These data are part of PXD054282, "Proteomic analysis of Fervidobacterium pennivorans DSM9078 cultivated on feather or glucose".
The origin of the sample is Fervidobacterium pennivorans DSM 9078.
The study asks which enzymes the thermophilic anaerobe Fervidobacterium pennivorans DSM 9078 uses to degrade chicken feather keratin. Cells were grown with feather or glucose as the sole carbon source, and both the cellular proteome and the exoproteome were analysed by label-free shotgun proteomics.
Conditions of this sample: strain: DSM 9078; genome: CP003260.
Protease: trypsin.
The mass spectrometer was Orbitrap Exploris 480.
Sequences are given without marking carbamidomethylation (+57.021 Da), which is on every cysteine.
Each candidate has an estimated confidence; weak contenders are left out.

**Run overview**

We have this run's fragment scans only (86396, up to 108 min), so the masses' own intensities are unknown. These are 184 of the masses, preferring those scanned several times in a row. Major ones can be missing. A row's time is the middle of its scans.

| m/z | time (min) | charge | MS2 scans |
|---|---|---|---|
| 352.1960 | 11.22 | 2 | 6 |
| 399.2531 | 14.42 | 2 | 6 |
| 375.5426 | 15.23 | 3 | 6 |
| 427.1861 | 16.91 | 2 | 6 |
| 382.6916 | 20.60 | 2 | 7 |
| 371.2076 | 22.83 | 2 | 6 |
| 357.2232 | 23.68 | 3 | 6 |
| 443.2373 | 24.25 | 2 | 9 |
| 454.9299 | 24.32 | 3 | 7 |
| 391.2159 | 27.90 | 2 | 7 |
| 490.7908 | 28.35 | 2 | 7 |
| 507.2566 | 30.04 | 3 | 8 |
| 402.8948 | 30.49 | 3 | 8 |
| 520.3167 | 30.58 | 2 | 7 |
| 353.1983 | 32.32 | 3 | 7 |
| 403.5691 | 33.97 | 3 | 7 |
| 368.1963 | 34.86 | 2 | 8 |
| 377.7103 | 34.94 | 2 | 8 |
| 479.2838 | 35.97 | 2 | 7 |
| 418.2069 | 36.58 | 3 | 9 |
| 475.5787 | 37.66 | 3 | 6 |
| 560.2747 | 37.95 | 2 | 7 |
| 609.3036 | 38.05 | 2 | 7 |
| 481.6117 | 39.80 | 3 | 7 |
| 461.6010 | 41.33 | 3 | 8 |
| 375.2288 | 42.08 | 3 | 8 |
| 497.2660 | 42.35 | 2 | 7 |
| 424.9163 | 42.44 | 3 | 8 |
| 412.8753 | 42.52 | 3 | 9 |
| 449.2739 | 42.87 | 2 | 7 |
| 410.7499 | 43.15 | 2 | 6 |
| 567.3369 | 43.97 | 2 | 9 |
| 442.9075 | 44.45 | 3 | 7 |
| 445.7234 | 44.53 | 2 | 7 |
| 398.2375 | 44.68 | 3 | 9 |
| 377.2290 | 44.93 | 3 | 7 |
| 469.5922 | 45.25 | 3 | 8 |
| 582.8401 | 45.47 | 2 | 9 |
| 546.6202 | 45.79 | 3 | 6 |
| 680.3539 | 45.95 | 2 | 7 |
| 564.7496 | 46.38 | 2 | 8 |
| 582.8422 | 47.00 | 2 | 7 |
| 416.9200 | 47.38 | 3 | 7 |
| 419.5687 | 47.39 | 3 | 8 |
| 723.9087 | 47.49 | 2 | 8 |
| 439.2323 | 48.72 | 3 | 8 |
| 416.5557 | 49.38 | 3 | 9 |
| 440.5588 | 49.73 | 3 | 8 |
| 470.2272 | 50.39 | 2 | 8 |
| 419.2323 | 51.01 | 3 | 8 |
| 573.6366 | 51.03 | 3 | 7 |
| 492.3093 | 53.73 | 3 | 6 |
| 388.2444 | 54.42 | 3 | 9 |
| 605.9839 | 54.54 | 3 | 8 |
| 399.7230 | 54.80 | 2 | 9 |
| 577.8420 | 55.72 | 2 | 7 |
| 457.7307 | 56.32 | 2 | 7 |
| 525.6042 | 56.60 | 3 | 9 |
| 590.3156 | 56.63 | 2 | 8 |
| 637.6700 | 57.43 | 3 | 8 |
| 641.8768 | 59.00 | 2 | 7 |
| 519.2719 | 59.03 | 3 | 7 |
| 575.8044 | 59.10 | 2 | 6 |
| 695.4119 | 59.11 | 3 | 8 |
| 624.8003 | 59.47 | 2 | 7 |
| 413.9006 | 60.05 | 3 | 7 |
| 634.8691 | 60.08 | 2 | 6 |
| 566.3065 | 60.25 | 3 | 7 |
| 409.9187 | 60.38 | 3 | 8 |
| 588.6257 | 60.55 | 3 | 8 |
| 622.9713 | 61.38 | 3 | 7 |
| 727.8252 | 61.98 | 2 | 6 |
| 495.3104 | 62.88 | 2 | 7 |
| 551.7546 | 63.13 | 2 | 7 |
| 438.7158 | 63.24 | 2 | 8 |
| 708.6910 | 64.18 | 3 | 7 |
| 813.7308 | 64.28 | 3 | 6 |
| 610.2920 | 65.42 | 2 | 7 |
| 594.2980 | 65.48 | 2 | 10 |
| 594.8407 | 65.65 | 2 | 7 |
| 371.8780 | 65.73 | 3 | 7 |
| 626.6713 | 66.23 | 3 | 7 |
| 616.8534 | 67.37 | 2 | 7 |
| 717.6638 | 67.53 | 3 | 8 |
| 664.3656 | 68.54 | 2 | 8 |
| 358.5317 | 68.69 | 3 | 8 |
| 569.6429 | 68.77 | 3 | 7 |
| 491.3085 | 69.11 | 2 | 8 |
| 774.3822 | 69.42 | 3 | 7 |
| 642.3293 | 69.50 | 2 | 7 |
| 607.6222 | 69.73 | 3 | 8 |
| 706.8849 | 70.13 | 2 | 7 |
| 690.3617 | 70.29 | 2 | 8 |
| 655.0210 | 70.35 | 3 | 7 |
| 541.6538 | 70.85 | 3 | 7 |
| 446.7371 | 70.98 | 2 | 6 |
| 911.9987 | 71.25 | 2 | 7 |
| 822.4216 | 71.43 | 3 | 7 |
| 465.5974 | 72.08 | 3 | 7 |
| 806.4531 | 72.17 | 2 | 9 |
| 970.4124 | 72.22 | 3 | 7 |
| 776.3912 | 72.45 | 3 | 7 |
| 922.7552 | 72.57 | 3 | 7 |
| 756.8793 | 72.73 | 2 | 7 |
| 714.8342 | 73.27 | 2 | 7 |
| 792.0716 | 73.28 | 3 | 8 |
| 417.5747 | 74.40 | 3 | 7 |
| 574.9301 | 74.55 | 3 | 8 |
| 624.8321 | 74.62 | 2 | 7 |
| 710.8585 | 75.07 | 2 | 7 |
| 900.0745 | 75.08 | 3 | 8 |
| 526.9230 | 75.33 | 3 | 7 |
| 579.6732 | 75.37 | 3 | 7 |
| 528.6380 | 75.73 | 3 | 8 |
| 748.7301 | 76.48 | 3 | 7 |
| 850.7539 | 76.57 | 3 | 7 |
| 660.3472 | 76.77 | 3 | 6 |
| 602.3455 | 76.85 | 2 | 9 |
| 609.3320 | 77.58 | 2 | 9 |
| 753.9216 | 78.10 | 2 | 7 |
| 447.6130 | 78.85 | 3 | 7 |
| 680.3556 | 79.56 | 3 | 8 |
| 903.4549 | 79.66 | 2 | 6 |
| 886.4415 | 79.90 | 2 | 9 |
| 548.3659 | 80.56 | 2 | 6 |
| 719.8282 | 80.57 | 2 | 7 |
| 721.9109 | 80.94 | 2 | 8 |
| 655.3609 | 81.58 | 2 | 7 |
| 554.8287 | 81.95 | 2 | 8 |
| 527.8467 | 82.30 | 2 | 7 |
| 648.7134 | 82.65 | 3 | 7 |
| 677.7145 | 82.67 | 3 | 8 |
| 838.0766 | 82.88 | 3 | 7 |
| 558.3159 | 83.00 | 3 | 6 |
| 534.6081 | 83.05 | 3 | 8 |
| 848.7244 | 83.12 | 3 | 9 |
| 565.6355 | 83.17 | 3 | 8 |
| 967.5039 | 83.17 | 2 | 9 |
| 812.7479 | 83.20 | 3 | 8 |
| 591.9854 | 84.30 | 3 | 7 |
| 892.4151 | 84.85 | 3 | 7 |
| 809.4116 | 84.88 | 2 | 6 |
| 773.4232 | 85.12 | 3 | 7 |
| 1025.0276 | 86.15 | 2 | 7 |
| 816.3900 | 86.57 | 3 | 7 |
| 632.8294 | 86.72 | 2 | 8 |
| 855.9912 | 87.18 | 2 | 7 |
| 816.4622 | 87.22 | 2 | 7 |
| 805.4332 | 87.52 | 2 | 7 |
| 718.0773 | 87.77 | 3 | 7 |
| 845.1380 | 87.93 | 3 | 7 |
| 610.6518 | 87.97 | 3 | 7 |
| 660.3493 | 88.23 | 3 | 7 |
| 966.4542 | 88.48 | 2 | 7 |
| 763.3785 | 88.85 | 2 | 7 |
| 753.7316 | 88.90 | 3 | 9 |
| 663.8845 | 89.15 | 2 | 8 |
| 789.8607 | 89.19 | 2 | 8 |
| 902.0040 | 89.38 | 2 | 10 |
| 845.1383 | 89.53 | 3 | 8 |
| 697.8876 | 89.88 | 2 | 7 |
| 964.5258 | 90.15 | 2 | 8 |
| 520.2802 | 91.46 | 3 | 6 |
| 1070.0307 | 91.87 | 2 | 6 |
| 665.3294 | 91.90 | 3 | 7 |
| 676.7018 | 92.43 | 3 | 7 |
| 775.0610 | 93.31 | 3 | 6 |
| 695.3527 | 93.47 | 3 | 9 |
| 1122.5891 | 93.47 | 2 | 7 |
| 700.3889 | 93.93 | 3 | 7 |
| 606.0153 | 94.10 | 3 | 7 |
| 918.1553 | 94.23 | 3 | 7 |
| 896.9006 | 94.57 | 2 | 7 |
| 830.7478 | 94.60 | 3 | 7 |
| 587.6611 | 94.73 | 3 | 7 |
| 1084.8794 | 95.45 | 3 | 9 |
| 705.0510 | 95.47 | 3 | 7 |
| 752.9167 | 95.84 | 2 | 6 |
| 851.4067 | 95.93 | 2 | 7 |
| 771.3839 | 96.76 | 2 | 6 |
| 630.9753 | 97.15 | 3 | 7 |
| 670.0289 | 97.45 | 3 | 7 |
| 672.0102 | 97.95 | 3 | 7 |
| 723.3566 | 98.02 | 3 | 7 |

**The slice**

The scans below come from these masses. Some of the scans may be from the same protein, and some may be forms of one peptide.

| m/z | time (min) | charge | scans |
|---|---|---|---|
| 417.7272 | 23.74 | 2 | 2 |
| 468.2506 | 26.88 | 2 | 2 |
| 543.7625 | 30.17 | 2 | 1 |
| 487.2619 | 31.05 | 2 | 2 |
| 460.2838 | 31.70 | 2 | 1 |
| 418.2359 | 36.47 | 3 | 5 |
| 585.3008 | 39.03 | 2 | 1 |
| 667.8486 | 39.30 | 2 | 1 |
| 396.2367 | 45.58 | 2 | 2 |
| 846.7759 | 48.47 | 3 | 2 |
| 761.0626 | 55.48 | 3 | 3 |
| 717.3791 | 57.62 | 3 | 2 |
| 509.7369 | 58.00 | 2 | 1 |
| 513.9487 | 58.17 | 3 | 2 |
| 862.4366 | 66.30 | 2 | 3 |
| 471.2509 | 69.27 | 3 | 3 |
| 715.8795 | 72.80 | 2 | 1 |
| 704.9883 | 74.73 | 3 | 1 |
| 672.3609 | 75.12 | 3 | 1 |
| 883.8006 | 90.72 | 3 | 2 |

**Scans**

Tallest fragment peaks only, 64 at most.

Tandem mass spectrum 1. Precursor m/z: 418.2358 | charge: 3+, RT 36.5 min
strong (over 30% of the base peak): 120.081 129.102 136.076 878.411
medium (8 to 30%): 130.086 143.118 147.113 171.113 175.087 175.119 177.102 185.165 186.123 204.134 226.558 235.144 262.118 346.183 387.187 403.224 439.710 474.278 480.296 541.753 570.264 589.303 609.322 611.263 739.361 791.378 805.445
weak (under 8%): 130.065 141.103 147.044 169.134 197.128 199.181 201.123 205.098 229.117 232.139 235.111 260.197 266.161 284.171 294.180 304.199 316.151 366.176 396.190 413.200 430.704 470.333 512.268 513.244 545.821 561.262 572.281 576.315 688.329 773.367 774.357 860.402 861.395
Best candidate: YVGKPVSEVFK - 0.99
Protein: ABC-type dipeptide transport system, periplasmic component (Ferpe_2007, H9UEW1)
Fragment matches: {"imm. F": 120.081, "imm. Y": 136.076, "y1-H2O": 129.102, "y7": 805.445, "a2": 235.144, "y1": 147.113, "y1-NH3": 130.086, "y6-NH3^2+": 346.183, "y7^2+": 403.224, "y5": 609.322, "internal VSE": 316.151, "internal PVSE": 413.200, "y2": 294.180, "internal PVSEV": 512.268, "y3^2+": 197.128}

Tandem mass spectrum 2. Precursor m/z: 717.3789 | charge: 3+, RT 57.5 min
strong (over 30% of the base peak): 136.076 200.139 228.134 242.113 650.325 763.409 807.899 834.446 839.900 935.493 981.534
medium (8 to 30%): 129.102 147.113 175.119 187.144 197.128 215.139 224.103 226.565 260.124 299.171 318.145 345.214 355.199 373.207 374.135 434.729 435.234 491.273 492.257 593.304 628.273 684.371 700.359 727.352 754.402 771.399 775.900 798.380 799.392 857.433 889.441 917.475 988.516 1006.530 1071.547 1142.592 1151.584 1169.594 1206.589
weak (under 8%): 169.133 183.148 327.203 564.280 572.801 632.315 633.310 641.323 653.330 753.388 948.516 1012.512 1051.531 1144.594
Best candidate: NIAKEQSPLYATAIGTGPYR - 0.99
Protein: ABC-type dipeptide transport system, periplasmic component (Ferpe_2007, H9UEW1)
Fragment matches: {"y6": 650.325, "imm. Y": 136.076, "a2": 200.139, "y7": 763.409, "b9": 981.534, "y9": 935.493, "b2": 228.134, "y8": 834.446, "y10": 1006.530, "y4": 492.257, "y5": 593.304, "b19^2+": 988.516, "b7": 771.399, "y7-H2O^2+": 373.207, "y9-H2O": 917.475, "y11": 1169.594, "internal GPY": 318.145, "y11-H2O": 1151.584, "y1": 175.119, "y3": 435.234, "b8^2+": 434.729, "b3": 299.171, "b6": 684.371, "b9^2+": 491.273, "b10^2+": 572.801, "y6-H2O": 632.315, "b7-H2O": 753.388, "b10": 1144.594}
Another precursor seems to contribute: ASTIVPEM[Oxidation]VGHTIAVYNGM[Oxidation]K, charge 3, m/z 717.36; its peaks: y1 147.113, b3 260.124, y5 628.273, y7 798.380, y9 1012.512, y11 1206.589

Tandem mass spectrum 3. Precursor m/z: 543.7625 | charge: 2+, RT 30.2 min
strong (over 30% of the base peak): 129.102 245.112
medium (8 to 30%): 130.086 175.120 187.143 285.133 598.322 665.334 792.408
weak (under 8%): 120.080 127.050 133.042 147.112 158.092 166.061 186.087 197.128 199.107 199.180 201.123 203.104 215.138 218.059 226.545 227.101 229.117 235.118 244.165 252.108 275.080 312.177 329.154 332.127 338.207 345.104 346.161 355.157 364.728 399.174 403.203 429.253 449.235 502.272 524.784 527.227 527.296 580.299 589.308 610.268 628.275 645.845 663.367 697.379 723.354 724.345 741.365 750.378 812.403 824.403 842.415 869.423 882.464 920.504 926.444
Best candidate: FHNGATLTPE - 0.99
Protein: ABC-type dipeptide transport system, periplasmic component (Ferpe_2007, H9UEW1)
Fragment matches: {"y2": 245.112, "b2": 285.133, "imm. F": 120.080, "b8-H2O": 824.403, "b7": 741.365, "b6-H2O": 610.268, "b6": 628.275, "b8": 842.415, "b7-H2O": 723.354, "b3": 399.174, "y3": 346.161, "b5": 527.227, "y2-H2O": 227.101, "b7-NH3": 724.345}

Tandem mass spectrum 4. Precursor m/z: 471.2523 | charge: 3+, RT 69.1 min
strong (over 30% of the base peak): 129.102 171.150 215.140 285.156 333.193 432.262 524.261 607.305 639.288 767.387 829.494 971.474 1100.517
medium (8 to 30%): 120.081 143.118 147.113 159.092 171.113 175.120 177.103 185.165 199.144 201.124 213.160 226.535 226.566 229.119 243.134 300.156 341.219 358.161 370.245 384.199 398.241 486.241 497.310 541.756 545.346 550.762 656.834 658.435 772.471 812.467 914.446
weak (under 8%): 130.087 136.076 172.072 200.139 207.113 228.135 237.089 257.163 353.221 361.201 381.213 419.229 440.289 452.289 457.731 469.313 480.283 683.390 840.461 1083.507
Best candidate: VVLEGFKDYWR - 0.99
Protein: ABC-type dipeptide transport system, periplasmic component (Ferpe_2007, H9UEW1)
Fragment matches: {"a2": 171.150, "y7": 971.474, "y9^2+": 607.305, "y4": 639.288, "internal LE-CO": 215.140, "y3": 524.261, "y5": 767.387, "y8": 1100.517, "y7^2+": 486.241, "internal VL-CO": 185.165, "y8^2+": 550.762, "y8-H2O^2+": 541.756, "b2": 199.144, "imm. F": 120.081, "internal LE": 243.134, "y1": 175.120, "internal VL": 213.160, "internal LEG": 300.156, "imm. W": 159.092, "y10^2+": 656.834, "y5^2+": 384.199, "y6": 914.446, "y2": 361.201, "y6^2+": 457.731, "b5-H2O": 480.283, "imm. Y": 136.076}
Another precursor seems to contribute: IGNLIVWK, charge 2, m/z 471.79; its peaks: y1 147.113, b2 171.113, b3 285.156, y2 333.193, b4 398.241, y3 432.262, y4 545.346, y6 772.471, y7 829.494

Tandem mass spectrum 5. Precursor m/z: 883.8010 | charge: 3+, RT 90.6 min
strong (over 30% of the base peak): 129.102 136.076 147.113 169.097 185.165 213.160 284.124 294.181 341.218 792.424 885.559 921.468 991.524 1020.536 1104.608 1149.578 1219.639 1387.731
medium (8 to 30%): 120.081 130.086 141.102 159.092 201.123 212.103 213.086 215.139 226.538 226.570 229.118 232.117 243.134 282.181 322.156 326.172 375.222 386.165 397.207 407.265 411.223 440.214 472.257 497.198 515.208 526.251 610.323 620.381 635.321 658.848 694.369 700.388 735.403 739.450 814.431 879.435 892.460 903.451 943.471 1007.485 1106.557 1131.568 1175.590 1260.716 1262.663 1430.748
Best candidate: LVQMYKEVIDPAIEVEGDNVIFK - 0.99
Protein: ABC-type dipeptide transport system, periplasmic component (Ferpe_2007, H9UEW1)
Fragment matches: {"y8": 921.468, "b10": 1219.639, "y7": 792.424, "y10": 1149.578, "y9": 1020.536, "internal PA": 169.097, "a2": 185.165, "y2": 294.181, "y1-H2O": 129.102, "b12": 1387.731, "b3": 341.218, "b8": 991.524, "y1": 147.113, "imm. Y": 136.076, "b9": 1104.608, "internal DPA": 284.124, "b2": 213.160, "y3": 407.265, "b7": 892.460, "internal IE": 243.134, "y11": 1262.663, "imm. F": 120.081, "internal PAIE": 411.223, "internal EV": 229.118, "internal DP": 213.086, "internal PA-CO": 141.102, "internal EV-CO": 201.123, "internal GDNV": 386.165, "y5": 620.381, "y1-NH3": 130.086, "y10-H2O": 1131.568, "b11^2+": 658.848, "b10^2+": 610.323, "b5": 635.321, "b4": 472.257, "internal PAI": 282.181, "y13": 1430.748, "internal IDPA": 397.207, "b12^2+": 694.369, "y8-H2O": 903.451, "y6": 735.403, "internal IDP": 326.172, "internal IE-CO": 215.139}

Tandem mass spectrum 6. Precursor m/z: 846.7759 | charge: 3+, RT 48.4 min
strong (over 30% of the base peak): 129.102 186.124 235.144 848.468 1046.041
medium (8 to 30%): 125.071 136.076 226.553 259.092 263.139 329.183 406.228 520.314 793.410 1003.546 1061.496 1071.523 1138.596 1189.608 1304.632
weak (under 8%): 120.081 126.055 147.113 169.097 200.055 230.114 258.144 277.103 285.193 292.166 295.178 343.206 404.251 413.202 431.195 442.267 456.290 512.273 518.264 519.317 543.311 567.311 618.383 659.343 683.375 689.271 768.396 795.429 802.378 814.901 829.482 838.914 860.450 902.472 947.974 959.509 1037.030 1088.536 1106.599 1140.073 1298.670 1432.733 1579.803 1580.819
Compared with scan 1, this peptide measures about 1285.62 Da heavier. The peaks in common include scan 1's y1. Shifted by that mass, divided by the ion's charge: that scan's y2 to 1579.803 (y13 here), y7^2+ to 1046.041 (y18^2+ here).
Best candidate: YVGKPVSEVFKDGEPLPEYKEK - 0.99
Protein: ABC-type dipeptide transport system, periplasmic component (Ferpe_2007, H9UEW1)
Fragment matches: {"y1-H2O": 129.102, "a2": 235.144, "y18^2+": 1046.041, "y8": 1003.546, "imm. Y": 136.076, "y6": 793.410, "y20^2+": 1138.596, "y11": 1304.632, "y10": 1189.608, "b2": 263.139, "y4": 567.311, "internal PVSE": 413.202, "y1": 147.113, "imm. F": 120.081, "y16^2+": 947.974, "internal PVSEV": 512.273, "y2-H2O": 258.144, "y12": 1432.733, "y18-H2O^2+": 1037.030, "b8": 860.450, "y13 iso1": 1580.819, "a3": 292.166, "y3": 404.251, "internal PEYK": 518.264, "y13": 1579.803, "internal VGK": 285.193, "b14^2+": 768.396, "b10": 1106.599, "internal PVSEVF": 659.343}

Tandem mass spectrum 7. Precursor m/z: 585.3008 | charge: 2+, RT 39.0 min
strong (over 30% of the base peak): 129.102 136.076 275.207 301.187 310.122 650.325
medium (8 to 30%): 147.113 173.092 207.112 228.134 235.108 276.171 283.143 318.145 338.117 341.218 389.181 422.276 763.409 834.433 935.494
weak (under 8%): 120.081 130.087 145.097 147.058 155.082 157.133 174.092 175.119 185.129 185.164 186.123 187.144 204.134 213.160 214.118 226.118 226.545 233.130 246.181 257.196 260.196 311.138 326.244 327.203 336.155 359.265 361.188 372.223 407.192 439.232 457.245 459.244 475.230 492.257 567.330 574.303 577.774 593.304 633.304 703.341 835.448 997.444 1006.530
Against scan 2, the neutral mass is about 980.53 Da lighter. The peaks in common include that scan's y1, y4, y5, y6, y7, y9 and y10.
Best candidate: YATAIGTGPYR - 0.99
Protein: ABC-type dipeptide transport system, periplasmic component (Ferpe_2007, H9UEW1)
Fragment matches: {"y6": 650.325, "imm. Y": 136.076, "y7": 763.409, "y9": 935.494, "a2": 207.112, "b2": 235.108, "b3-H2O": 318.145, "b4-H2O": 389.181, "b3": 336.155, "y10": 1006.530, "y1": 175.119, "y4": 492.257, "y5": 593.304, "y6-NH3": 633.304, "b4": 407.192, "y4-NH3": 475.230, "y9-H2O^2+": 459.244}

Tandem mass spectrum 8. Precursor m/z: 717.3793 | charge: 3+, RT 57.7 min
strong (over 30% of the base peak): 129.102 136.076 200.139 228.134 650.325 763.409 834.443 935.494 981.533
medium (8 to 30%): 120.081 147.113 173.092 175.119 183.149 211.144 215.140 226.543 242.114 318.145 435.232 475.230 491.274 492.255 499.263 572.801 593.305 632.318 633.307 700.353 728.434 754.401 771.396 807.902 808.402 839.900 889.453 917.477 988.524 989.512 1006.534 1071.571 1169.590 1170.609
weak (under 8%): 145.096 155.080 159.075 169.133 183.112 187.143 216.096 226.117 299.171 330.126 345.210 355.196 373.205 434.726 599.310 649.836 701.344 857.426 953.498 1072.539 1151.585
Same precursor as scan 2 and at about the same time. The peaks in common include that scan's y4, y5, y6, y7, y8, y9, y10 and y11.
Best candidate: NIAKEQSPLYATAIGTGPYR - 0.99
Protein: ABC-type dipeptide transport system, periplasmic component (Ferpe_2007, H9UEW1)
Fragment matches: {"y6": 650.325, "imm. Y": 136.076, "a2": 200.139, "y7": 763.409, "b9": 981.533, "b2": 228.134, "y9": 935.494, "y8": 834.443, "y10": 1006.534, "y5": 593.305, "y4": 492.255, "b7": 771.396, "internal GPY": 318.145, "y1": 175.119, "y9-H2O": 917.477, "y3": 435.232, "y11": 1169.590, "internal AT": 173.092, "y10-NH3": 989.512, "y6-H2O": 632.318, "y4-NH3": 475.230, "b9^2+": 491.274, "internal PL": 211.144, "b10^2+": 572.801, "y6-NH3": 633.307, "internal PL-CO": 183.149, "y11-H2O": 1151.585, "y18-NH3^2+": 953.498, "internal AT-CO": 145.096, "b11-H2O^2+": 599.310, "internal QS": 216.096, "y7-H2O^2+": 373.205, "internal GP": 155.080, "b12-H2O^2+": 649.836, "b8^2+": 434.726, "b3": 299.171, "internal GT": 159.075}

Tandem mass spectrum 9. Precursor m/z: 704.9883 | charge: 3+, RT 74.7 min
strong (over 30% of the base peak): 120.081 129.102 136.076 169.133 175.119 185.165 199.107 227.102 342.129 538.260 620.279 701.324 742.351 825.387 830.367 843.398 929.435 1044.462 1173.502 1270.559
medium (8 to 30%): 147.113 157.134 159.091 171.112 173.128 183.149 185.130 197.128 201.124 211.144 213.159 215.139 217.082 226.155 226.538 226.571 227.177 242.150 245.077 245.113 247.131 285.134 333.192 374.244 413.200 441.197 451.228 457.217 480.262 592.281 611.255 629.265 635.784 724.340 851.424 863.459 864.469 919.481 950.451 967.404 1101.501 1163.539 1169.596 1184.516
Best candidate: FHN[Deamidated]GATLTPEDVEYSFER - 0.95
Protein: ABC-type dipeptide transport system, periplasmic component (Ferpe_2007, H9UEW1)
Fragment matches: {"y6": 830.367, "y10": 1270.559, "internal PED": 342.129, "y5": 701.324, "y8": 1044.462, "imm. F": 120.081, "imm. Y": 136.076, "b8": 843.398, "y7": 929.435, "b8-H2O": 825.387, "internal PE": 227.102, "y1": 175.119, "y9": 1173.502, "b7": 742.351, "internal TP": 199.107, "y4": 538.260, "b2": 285.134, "y10^2+": 635.784, "internal TL-H2O": 197.128, "internal ED-CO": 217.082, "b6-H2O": 611.255, "internal ED": 245.077, "b7-H2O": 724.340, "b6": 629.265, "b8-H2O^2+": 413.200, "internal TP-CO": 171.112, "internal TL": 215.139, "b11": 1184.516, "internal PEDV": 441.197, "y3": 451.228}

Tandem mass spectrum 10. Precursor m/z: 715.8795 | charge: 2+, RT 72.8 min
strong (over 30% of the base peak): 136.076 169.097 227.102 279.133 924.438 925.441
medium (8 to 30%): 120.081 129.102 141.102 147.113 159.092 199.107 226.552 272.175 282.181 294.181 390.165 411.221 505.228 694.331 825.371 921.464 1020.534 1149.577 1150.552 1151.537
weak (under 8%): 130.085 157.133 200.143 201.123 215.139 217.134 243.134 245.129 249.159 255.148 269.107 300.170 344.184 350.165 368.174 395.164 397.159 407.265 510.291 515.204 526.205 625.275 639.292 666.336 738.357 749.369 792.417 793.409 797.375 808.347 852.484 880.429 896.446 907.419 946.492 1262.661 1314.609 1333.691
Against scan 5, this peptide measures about 1218.64 Da lighter. Shared peaks include that scan's y1, y2, y3, y7, y8, y9, y10 and y11. Shifted by that mass: that scan's b12 to 169.097 (b2 here).
Best candidate: PAIEVEGDNVIFK - 0.99
Protein: ABC-type dipeptide transport system, periplasmic component (Ferpe_2007, H9UEW1)
Fragment matches: {"b2": 169.097, "a2": 141.102, "y1-H2O": 129.102, "y8": 921.464, "b4": 411.221, "y9": 1020.534, "imm. F": 120.081, "y10": 1149.577, "y2": 294.181, "b3": 282.181, "y1": 147.113, "y11": 1262.661, "y7": 792.417, "b9-H2O": 907.419, "y12": 1333.691, "y3": 407.265, "y1-NH3": 130.085, "b5": 510.291}

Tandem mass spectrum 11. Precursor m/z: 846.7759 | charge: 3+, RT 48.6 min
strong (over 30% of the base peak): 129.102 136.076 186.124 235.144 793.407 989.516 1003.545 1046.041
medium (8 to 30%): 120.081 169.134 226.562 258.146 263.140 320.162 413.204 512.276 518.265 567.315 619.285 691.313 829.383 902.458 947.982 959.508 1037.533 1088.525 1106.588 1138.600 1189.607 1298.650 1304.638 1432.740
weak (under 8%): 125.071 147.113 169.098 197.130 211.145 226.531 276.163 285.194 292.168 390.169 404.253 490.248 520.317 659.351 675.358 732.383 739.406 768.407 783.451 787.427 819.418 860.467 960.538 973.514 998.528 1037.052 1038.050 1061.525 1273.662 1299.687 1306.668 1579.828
The same precursor as scan 6 and at about the same time. The peaks in common include scan 6's y8, y10, y11, y12, y13, y16^2+, y18^2+ and y20^2+.
Best candidate: YVGKPVSEVFKDGEPLPEYKEK - 0.99
Protein: ABC-type dipeptide transport system, periplasmic component (Ferpe_2007, H9UEW1)
Fragment matches: {"y1-H2O": 129.102, "internal GK": 186.124, "a2": 235.144, "y18^2+": 1046.041, "imm. Y": 136.076, "y6": 793.407, "y8": 1003.545, "y20^2+": 1138.600, "y10": 1189.607, "b2": 263.140, "y11": 1304.638, "y4": 567.315, "b9": 959.508, "y16^2+": 947.982, "internal PVSE": 413.204, "y18-NH3^2+": 1037.533, "internal PV-CO": 169.134, "y12": 1432.740, "b10": 1106.588, "y2-H2O": 258.146, "b3": 320.162, "internal PEYK": 518.265, "internal PVSEV": 512.276, "imm. F": 120.081, "y13": 1579.828, "internal VGK": 285.194, "internal PV": 197.130, "y1": 147.113, "b12^2+": 675.358, "y3": 404.253, "b8": 860.467, "a3": 292.168, "internal PEY": 390.169, "internal PL": 211.145}

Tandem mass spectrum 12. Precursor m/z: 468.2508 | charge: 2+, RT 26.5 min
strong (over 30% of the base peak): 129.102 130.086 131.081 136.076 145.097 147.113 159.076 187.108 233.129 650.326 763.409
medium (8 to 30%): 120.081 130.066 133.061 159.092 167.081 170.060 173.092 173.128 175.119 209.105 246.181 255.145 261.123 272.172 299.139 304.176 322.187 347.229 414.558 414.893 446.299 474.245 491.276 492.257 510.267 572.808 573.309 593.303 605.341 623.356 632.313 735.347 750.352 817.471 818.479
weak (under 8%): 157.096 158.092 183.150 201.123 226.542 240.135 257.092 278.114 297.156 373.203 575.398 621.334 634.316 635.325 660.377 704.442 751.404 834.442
Against scan 7, this peptide measures about 234.10 Da lighter. Shared peaks include scan 7's y1, y4, y5, y6 and y7. Shifted by that mass: that scan's b4 to 173.092 (b2 here).
Best candidate: TAIGTGPYR - 0.98
Protein: ABC-type dipeptide transport system, periplasmic component (Ferpe_2007, H9UEW1)
Fragment matches: {"imm. Y": 136.076, "y6": 650.326, "a2": 145.097, "y7": 763.409, "b2": 173.092, "y4": 492.257, "y1": 175.119, "y5": 593.303, "y4-H2O": 474.245, "y6-H2O": 632.313, "y1-NH3": 158.092, "y7-H2O^2+": 373.203, "y8": 834.442, "y5^2+": 297.156}

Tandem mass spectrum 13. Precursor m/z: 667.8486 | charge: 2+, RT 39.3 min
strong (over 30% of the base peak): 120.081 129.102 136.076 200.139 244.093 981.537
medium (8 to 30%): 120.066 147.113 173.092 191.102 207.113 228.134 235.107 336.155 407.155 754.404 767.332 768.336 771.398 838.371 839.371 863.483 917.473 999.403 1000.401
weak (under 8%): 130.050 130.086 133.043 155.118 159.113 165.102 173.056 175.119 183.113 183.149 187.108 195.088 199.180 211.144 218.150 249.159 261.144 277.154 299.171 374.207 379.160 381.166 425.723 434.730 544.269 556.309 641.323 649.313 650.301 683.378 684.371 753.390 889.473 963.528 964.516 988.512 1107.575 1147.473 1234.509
Relative to scan 2, the neutral mass is about 815.43 Da lighter. Shared peaks include scan 2's b2, b3, b6, b7, b8^2+ and b9. Shifted by that mass: scan 2's y9 to 120.066 (y1 here), y10 to 191.102 (y2 here).
Best candidate: NIAKEQSPLYAT - 0.99
Protein: ABC-type dipeptide transport system, periplasmic component (Ferpe_2007, H9UEW1)
Fragment matches: {"imm. Y": 136.076, "a2": 200.139, "b9": 981.537, "b2": 228.134, "y2-H2O": 173.092, "b7": 771.398, "internal YA-CO": 207.113, "internal YA": 235.107, "y2": 191.102, "y1": 120.066, "y3-H2O": 336.155, "b8^2+": 434.730, "internal LY-CO": 249.159, "internal PL": 211.144, "b3": 299.171, "b7-H2O": 753.390, "internal PL-CO": 183.149, "internal LY": 277.154, "y10": 1107.575, "b6": 684.371, "internal PLY": 374.207, "b9-NH3": 964.516, "b9-H2O": 963.528, "b5": 556.309, "b8-H2O^2+": 425.723}

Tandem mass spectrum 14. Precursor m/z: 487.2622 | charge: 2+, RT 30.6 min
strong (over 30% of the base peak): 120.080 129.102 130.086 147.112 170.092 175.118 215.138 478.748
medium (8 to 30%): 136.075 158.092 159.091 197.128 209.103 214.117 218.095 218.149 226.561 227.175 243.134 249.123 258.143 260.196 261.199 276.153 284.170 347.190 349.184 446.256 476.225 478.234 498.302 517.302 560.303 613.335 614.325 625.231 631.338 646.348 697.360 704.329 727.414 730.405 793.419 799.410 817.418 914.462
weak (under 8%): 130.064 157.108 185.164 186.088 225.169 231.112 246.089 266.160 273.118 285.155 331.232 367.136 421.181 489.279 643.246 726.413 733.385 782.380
Best candidate: RLVEWDR - 0.95
Protein: ABC-type dipeptide transport system, periplasmic component (Ferpe_2007, H9UEW1)
Fragment matches: {"y1": 175.118, "prec-NH3^2+": 478.748, "b6": 799.410, "y6": 817.418, "imm. W": 159.091, "y1-NH3": 158.092, "b4": 498.302, "y5": 704.329, "y3": 476.225, "y1-H2O": 157.108, "y2-NH3": 273.118, "b6-NH3": 782.380}

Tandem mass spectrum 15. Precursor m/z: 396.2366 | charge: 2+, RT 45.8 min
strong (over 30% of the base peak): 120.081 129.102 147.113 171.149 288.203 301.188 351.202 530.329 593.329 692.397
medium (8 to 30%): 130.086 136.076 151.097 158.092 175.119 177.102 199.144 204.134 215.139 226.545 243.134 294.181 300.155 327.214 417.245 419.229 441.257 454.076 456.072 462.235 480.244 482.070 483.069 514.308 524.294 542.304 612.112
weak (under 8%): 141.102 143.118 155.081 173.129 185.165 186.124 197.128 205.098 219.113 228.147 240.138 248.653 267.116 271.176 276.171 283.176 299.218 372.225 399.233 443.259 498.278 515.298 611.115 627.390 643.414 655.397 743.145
Against scan 4, this peptide measures about 620.28 Da lighter. Shared peaks include scan 4's b2. Shifted by that mass: scan 4's y5 to 147.113 (y1 here), y7 to 351.202 (y3 here), y8 to 480.244 (y4 here).
Best candidate: VVLEGFK - 0.99
Protein: ABC-type dipeptide transport system, periplasmic component (Ferpe_2007, H9UEW1)
Fragment matches: {"a2": 171.149, "y5": 593.329, "y1-H2O": 129.102, "imm. F": 120.081, "y3": 351.202, "y1": 147.113, "y6": 692.397, "b2": 199.144, "y4": 480.244, "y1-NH3": 130.086, "internal LEG": 300.155, "y2": 294.181, "y4-H2O": 462.235, "y2-H2O": 276.171}

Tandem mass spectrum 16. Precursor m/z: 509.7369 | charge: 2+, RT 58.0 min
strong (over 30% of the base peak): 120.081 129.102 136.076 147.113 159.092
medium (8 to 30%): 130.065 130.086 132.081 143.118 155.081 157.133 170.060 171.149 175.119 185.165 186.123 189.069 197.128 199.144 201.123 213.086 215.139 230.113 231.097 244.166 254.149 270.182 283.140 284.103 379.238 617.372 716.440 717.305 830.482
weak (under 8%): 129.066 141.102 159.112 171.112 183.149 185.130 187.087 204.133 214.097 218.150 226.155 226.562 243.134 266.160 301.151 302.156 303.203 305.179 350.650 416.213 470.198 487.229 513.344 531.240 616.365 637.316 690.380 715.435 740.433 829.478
Best candidate: MGLWDGKPD - 0.80 / something else - 0.20
Protein: ABC-type dipeptide transport system, periplasmic component (Ferpe_2007, H9UEW1), if the peptide is right
Fragment matches: {"imm. W": 159.092, "b2": 189.069, "y2": 231.097, "y2-H2O": 213.086, "y5": 531.240, "b3": 302.156, "y6-NH3^2+": 350.650, "y4": 416.213}

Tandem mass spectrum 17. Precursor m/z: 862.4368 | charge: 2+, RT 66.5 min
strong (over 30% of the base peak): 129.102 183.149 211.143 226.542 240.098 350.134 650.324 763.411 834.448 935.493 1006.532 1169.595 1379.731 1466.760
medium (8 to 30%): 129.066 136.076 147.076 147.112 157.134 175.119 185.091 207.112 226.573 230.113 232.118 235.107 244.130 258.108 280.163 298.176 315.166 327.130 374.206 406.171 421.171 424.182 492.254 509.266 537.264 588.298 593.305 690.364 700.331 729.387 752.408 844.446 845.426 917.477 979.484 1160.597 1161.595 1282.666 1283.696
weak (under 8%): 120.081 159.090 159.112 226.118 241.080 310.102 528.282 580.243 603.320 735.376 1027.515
Against scan 2, this peptide measures about 426.26 Da lighter. Shared peaks include scan 2's y4, y5, y6, y7, y8, y9, y10 and y11. Shifted by that mass: that scan's b6 to 258.108 (b2 here).
Best candidate: EQSPLYATAIGTGPYR - 0.99
Protein: ABC-type dipeptide transport system, periplasmic component (Ferpe_2007, H9UEW1)
Fragment matches: {"y10": 1006.532, "y11": 1169.595, "y13": 1379.731, "y9": 935.493, "y6": 650.324, "b2-H2O": 240.098, "y8": 834.448, "internal PL-CO": 183.149, "y7": 763.411, "y14": 1466.760, "internal PL": 211.143, "y1": 175.119, "imm. Y": 136.076, "a2": 230.113, "b2": 258.108, "b3-H2O": 327.130, "internal SPL": 298.176, "b4-H2O": 424.182, "b5-H2O": 537.264, "y12": 1282.666, "internal PLY": 374.206, "y4": 492.254, "y13^2+": 690.364, "internal YA-CO": 207.112, "internal YA": 235.107, "internal SP": 185.091, "internal SPL-H2O": 280.163, "y5": 593.305, "y9-H2O": 917.477, "internal ATA": 244.130, "b6-H2O": 700.331, "b2-NH3": 241.080, "internal ATA-H2O": 226.118}

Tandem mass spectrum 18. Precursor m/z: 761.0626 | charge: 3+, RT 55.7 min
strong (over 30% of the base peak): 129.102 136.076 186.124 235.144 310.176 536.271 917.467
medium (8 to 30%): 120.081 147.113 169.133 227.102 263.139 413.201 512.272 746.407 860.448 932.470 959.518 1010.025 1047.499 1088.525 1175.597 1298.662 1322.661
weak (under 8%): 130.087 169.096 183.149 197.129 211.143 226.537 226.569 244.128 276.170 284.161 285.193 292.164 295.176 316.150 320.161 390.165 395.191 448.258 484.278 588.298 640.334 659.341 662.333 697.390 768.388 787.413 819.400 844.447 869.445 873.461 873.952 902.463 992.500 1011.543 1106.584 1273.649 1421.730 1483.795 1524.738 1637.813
Relative to scan 6, this peptide measures about 257.14 Da lighter. Shared peaks include that scan's b2, b8, b10, b14^2+ and y1. Moved by the same mass: that scan's y4 to 310.176 (y2 here), y6 to 536.271 (y4 here), y8 to 746.407 (y6 here), y10 to 932.470 (y8 here), y11 to 1047.499 (y9 here).
Best candidate: YVGKPVSEVFKDGEPLPEYK - 0.99
Protein: ABC-type dipeptide transport system, periplasmic component (Ferpe_2007, H9UEW1)
Fragment matches: {"y1-H2O": 129.102, "internal GK": 186.124, "a2": 235.144, "imm. Y": 136.076, "y4": 536.271, "y16^2+": 917.467, "y2": 310.176, "y6": 746.407, "y9": 1047.499, "b2": 263.139, "y18^2+": 1010.025, "y8": 932.470, "imm. F": 120.081, "y11": 1322.661, "y10": 1175.597, "y1": 147.113, "internal PV-CO": 169.133, "internal PVSE": 413.201, "internal EP": 227.102, "internal PVSEV": 512.272, "b9": 959.518, "b8": 860.448, "y14^2+": 819.400, "internal PV": 197.129, "internal PEY": 390.165, "internal FK": 276.170, "b10": 1106.584, "internal PVSEVF": 659.341, "y10^2+": 588.298, "y1-NH3": 130.087, "y12": 1421.730, "b3": 320.161, "y14": 1637.813, "internal VGK": 285.193, "internal PVS": 284.161, "b16^2+": 873.461, "internal PL-CO": 183.149, "internal VSE": 316.150, "b4": 448.258, "b14^2+": 768.388, "internal PL": 211.143, "a3": 292.164, "internal KD": 244.128}

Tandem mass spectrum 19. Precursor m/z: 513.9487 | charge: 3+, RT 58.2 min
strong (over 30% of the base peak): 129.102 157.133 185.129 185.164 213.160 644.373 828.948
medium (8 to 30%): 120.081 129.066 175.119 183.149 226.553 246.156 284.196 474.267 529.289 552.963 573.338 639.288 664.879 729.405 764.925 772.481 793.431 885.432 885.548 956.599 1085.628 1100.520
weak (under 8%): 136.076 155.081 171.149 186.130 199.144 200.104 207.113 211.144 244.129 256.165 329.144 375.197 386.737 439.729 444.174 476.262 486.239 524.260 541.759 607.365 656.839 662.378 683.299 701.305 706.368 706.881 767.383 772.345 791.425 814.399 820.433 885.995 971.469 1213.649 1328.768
Against scan 4, this peptide measures about 128.09 Da heavier. The peaks in common include that scan's y1, y3, y4, y5, y7, y7^2+, y8 and y10^2+.
Best candidate: KVVLEGFKDYWR - 0.90
Protein: ABC-type dipeptide transport system, periplasmic component (Ferpe_2007, H9UEW1)
Fragment matches: {"imm. F": 120.081, "y1": 175.119, "y4": 639.288, "y8": 1100.520, "y7": 971.469, "y10^2+": 656.839, "y3": 524.260, "y5": 767.383, "y11^2+": 706.368, "b2-NH3": 211.144, "y7^2+": 486.239, "y8-H2O^2+": 541.759, "imm. Y": 136.076}

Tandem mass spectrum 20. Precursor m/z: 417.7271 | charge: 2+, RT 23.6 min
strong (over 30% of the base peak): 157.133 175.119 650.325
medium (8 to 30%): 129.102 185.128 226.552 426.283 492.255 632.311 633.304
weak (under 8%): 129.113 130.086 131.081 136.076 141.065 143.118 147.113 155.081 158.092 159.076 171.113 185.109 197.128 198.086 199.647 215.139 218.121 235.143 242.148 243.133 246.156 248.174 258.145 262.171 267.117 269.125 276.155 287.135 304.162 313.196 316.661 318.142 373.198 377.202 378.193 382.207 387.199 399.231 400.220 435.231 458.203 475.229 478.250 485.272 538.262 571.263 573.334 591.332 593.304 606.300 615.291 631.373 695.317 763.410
Against scan 12, the neutral mass is about 101.05 Da lighter. Recurring here: scan 12's y1, y4, y5, y6 and y7.
Best candidate: AIGTGPYR - 0.99
Protein: ABC-type dipeptide transport system, periplasmic component (Ferpe_2007, H9UEW1)
Fragment matches: {"y6": 650.325, "a2": 157.133, "y1": 175.119, "b2": 185.128, "y4": 492.255, "y6-H2O": 632.311, "y6-NH3": 633.304, "y5": 593.304, "y7^2+": 382.207, "b5": 400.220, "y1-NH3": 158.092, "imm. Y": 136.076, "y4-NH3": 475.229, "y6-H2O^2+": 316.661, "y3": 435.231, "y7": 763.410, "b3": 242.148, "internal GT": 159.076, "internal GP": 155.081, "internal GT-H2O": 141.065, "internal IG": 171.113, "internal GT-CO": 131.081, "y7-H2O^2+": 373.198, "internal GPY": 318.142, "imm. R": 129.113, "internal IG-CO": 143.118}

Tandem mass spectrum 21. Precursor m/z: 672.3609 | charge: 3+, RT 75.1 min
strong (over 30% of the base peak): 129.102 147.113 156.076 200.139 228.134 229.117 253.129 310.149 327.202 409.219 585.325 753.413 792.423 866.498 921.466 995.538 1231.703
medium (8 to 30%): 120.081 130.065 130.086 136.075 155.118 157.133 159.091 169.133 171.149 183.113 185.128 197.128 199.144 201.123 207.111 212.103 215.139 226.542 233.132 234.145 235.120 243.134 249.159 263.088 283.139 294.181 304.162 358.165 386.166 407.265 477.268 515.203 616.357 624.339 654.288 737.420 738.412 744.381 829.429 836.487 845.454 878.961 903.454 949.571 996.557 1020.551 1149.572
Relative to scan 10, this peptide measures about 584.32 Da heavier. Shared peaks include that scan's y1, y2, y3, y7, y8 and y10. Shifted by that mass: that scan's b2 to 753.413 (b7 here), b3 to 866.498 (b8 here), b4 to 995.538 (b9 here).
Best candidate: KEVIDPAIEVEGDNVIFK - 0.99
Protein: ABC-type dipeptide transport system, periplasmic component (Ferpe_2007, H9UEW1)
Fragment matches: {"b7": 753.413, "y1-H2O": 129.102, "y7": 792.423, "y8": 921.466, "b9": 995.538, "internal NVI": 327.202, "y1": 147.113, "b5": 585.325, "b8": 866.498, "imm. F": 120.081, "y2": 294.181, "y3": 407.265, "y1-NH3": 130.086, "y10": 1149.572, "internal GDNV": 386.166, "y8-H2O": 903.454}

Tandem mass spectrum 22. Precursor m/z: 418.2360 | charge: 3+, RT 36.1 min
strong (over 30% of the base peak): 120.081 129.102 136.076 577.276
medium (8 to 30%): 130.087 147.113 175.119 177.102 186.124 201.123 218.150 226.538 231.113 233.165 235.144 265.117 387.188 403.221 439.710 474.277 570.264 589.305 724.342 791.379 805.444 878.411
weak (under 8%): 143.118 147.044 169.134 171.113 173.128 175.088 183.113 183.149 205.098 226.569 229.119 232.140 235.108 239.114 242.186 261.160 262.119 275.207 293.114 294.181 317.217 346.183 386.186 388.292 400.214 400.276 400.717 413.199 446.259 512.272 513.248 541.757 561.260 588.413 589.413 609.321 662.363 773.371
The same precursor as scan 1 and at about the same time. The peaks in common include scan 1's y1, y2, y5 and y7.
Best candidate: YVGKPVSEVFK - 0.90
Protein: ABC-type dipeptide transport system, periplasmic component (Ferpe_2007, H9UEW1)
Fragment matches: {"imm. Y": 136.076, "imm. F": 120.081, "y1-H2O": 129.102, "y1": 147.113, "y7": 805.444, "a2": 235.144, "y1-NH3": 130.087, "y5": 609.321, "y6-NH3^2+": 346.183, "y2": 294.181, "internal PVSE": 413.199, "internal PVSEV": 512.272}

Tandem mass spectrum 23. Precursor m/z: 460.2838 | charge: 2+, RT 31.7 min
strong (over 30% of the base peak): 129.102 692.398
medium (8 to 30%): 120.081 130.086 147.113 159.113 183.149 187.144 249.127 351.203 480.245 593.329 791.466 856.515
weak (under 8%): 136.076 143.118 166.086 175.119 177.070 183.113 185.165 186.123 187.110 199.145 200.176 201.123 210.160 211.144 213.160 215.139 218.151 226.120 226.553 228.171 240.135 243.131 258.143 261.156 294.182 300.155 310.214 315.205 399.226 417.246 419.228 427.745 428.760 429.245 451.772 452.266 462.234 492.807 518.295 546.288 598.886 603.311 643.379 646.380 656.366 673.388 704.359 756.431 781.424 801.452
Compared with scan 15, this peptide measures about 128.09 Da heavier. Recurring here: scan 15's y1, y2, y3, y4, y5 and y6.
Best candidate: KVVLEGFK - 0.99
Protein: ABC-type dipeptide transport system, periplasmic component (Ferpe_2007, H9UEW1)
Fragment matches: {"y1-H2O": 129.102, "y6": 692.398, "y7": 791.466, "y1": 147.113, "y3": 351.203, "y5": 593.329, "y1-NH3": 130.086, "imm. F": 120.081, "y4": 480.245, "y2": 294.182, "b2-NH3": 211.144, "prec-NH3^2+": 451.772, "b2": 228.171, "y4-H2O": 462.234, "a2": 200.176, "b2-H2O": 210.160, "internal LEG": 300.155, "internal VLEG": 399.226, "b7-NH3": 756.431, "b3-NH3": 310.214}

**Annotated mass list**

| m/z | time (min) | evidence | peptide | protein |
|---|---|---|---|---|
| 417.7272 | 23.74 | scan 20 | AIGTGPYR | ABC-type dipeptide transport system, periplasmic component (H9UEW1) |
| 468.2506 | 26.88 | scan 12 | TAIGTGPYR | ABC-type dipeptide transport system, periplasmic component (H9UEW1) |
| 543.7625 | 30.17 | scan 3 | FHNGATLTPE | ABC-type dipeptide transport system, periplasmic component (H9UEW1) |
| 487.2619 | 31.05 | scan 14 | RLVEWDR | ABC-type dipeptide transport system, periplasmic component (H9UEW1) |
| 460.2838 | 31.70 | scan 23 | KVVLEGFK | ABC-type dipeptide transport system, periplasmic component (H9UEW1) |
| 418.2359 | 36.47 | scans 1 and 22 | YVGKPVSEVFK | ABC-type dipeptide transport system, periplasmic component (H9UEW1) |
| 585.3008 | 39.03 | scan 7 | YATAIGTGPYR | ABC-type dipeptide transport system, periplasmic component (H9UEW1) |
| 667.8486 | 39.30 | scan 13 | NIAKEQSPLYAT | ABC-type dipeptide transport system, periplasmic component (H9UEW1) |
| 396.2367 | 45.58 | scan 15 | VVLEGFK | ABC-type dipeptide transport system, periplasmic component (H9UEW1) |
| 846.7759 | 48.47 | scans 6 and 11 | YVGKPVSEVFKDGEPLPEYKEK | ABC-type dipeptide transport system, periplasmic component (H9UEW1) |
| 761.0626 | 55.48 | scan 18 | YVGKPVSEVFKDGEPLPEYK | ABC-type dipeptide transport system, periplasmic component (H9UEW1) |
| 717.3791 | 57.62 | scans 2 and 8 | NIAKEQSPLYATAIGTGPYR | ABC-type dipeptide transport system, periplasmic component (H9UEW1) |
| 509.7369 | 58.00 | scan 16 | MGLWDGKPD (uncertain) | ABC-type dipeptide transport system, periplasmic component (H9UEW1), if the peptide is right |
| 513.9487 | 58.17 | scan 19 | KVVLEGFKDYWR | ABC-type dipeptide transport system, periplasmic component (H9UEW1) |
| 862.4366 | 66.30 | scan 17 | EQSPLYATAIGTGPYR | ABC-type dipeptide transport system, periplasmic component (H9UEW1) |
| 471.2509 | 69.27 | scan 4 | VVLEGFKDYWR | ABC-type dipeptide transport system, periplasmic component (H9UEW1) |
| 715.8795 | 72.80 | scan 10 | PAIEVEGDNVIFK | ABC-type dipeptide transport system, periplasmic component (H9UEW1) |
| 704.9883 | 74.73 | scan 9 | FHN[Deamidated]GATLTPEDVEYSFER | ABC-type dipeptide transport system, periplasmic component (H9UEW1) |
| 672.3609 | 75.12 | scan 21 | KEVIDPAIEVEGDNVIFK | ABC-type dipeptide transport system, periplasmic component (H9UEW1) |
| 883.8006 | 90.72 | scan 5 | LVQMYKEVIDPAIEVEGDNVIFK | ABC-type dipeptide transport system, periplasmic component (H9UEW1) |

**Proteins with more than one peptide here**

- Scans 1, 2, 3, 4, 5, 6, 7, 8, 9, 10, 11, 12, 13, 14, 15, 17, 18, 19, 20, 21, 22 and 23: 19 peptides of ABC-type dipeptide transport system, periplasmic component (Ferpe_2007, H9UEW1). These scans cover residues 102-119, 150-194, 239-264 and 268-279 of its 615 residues. Scan 16 may belong here too.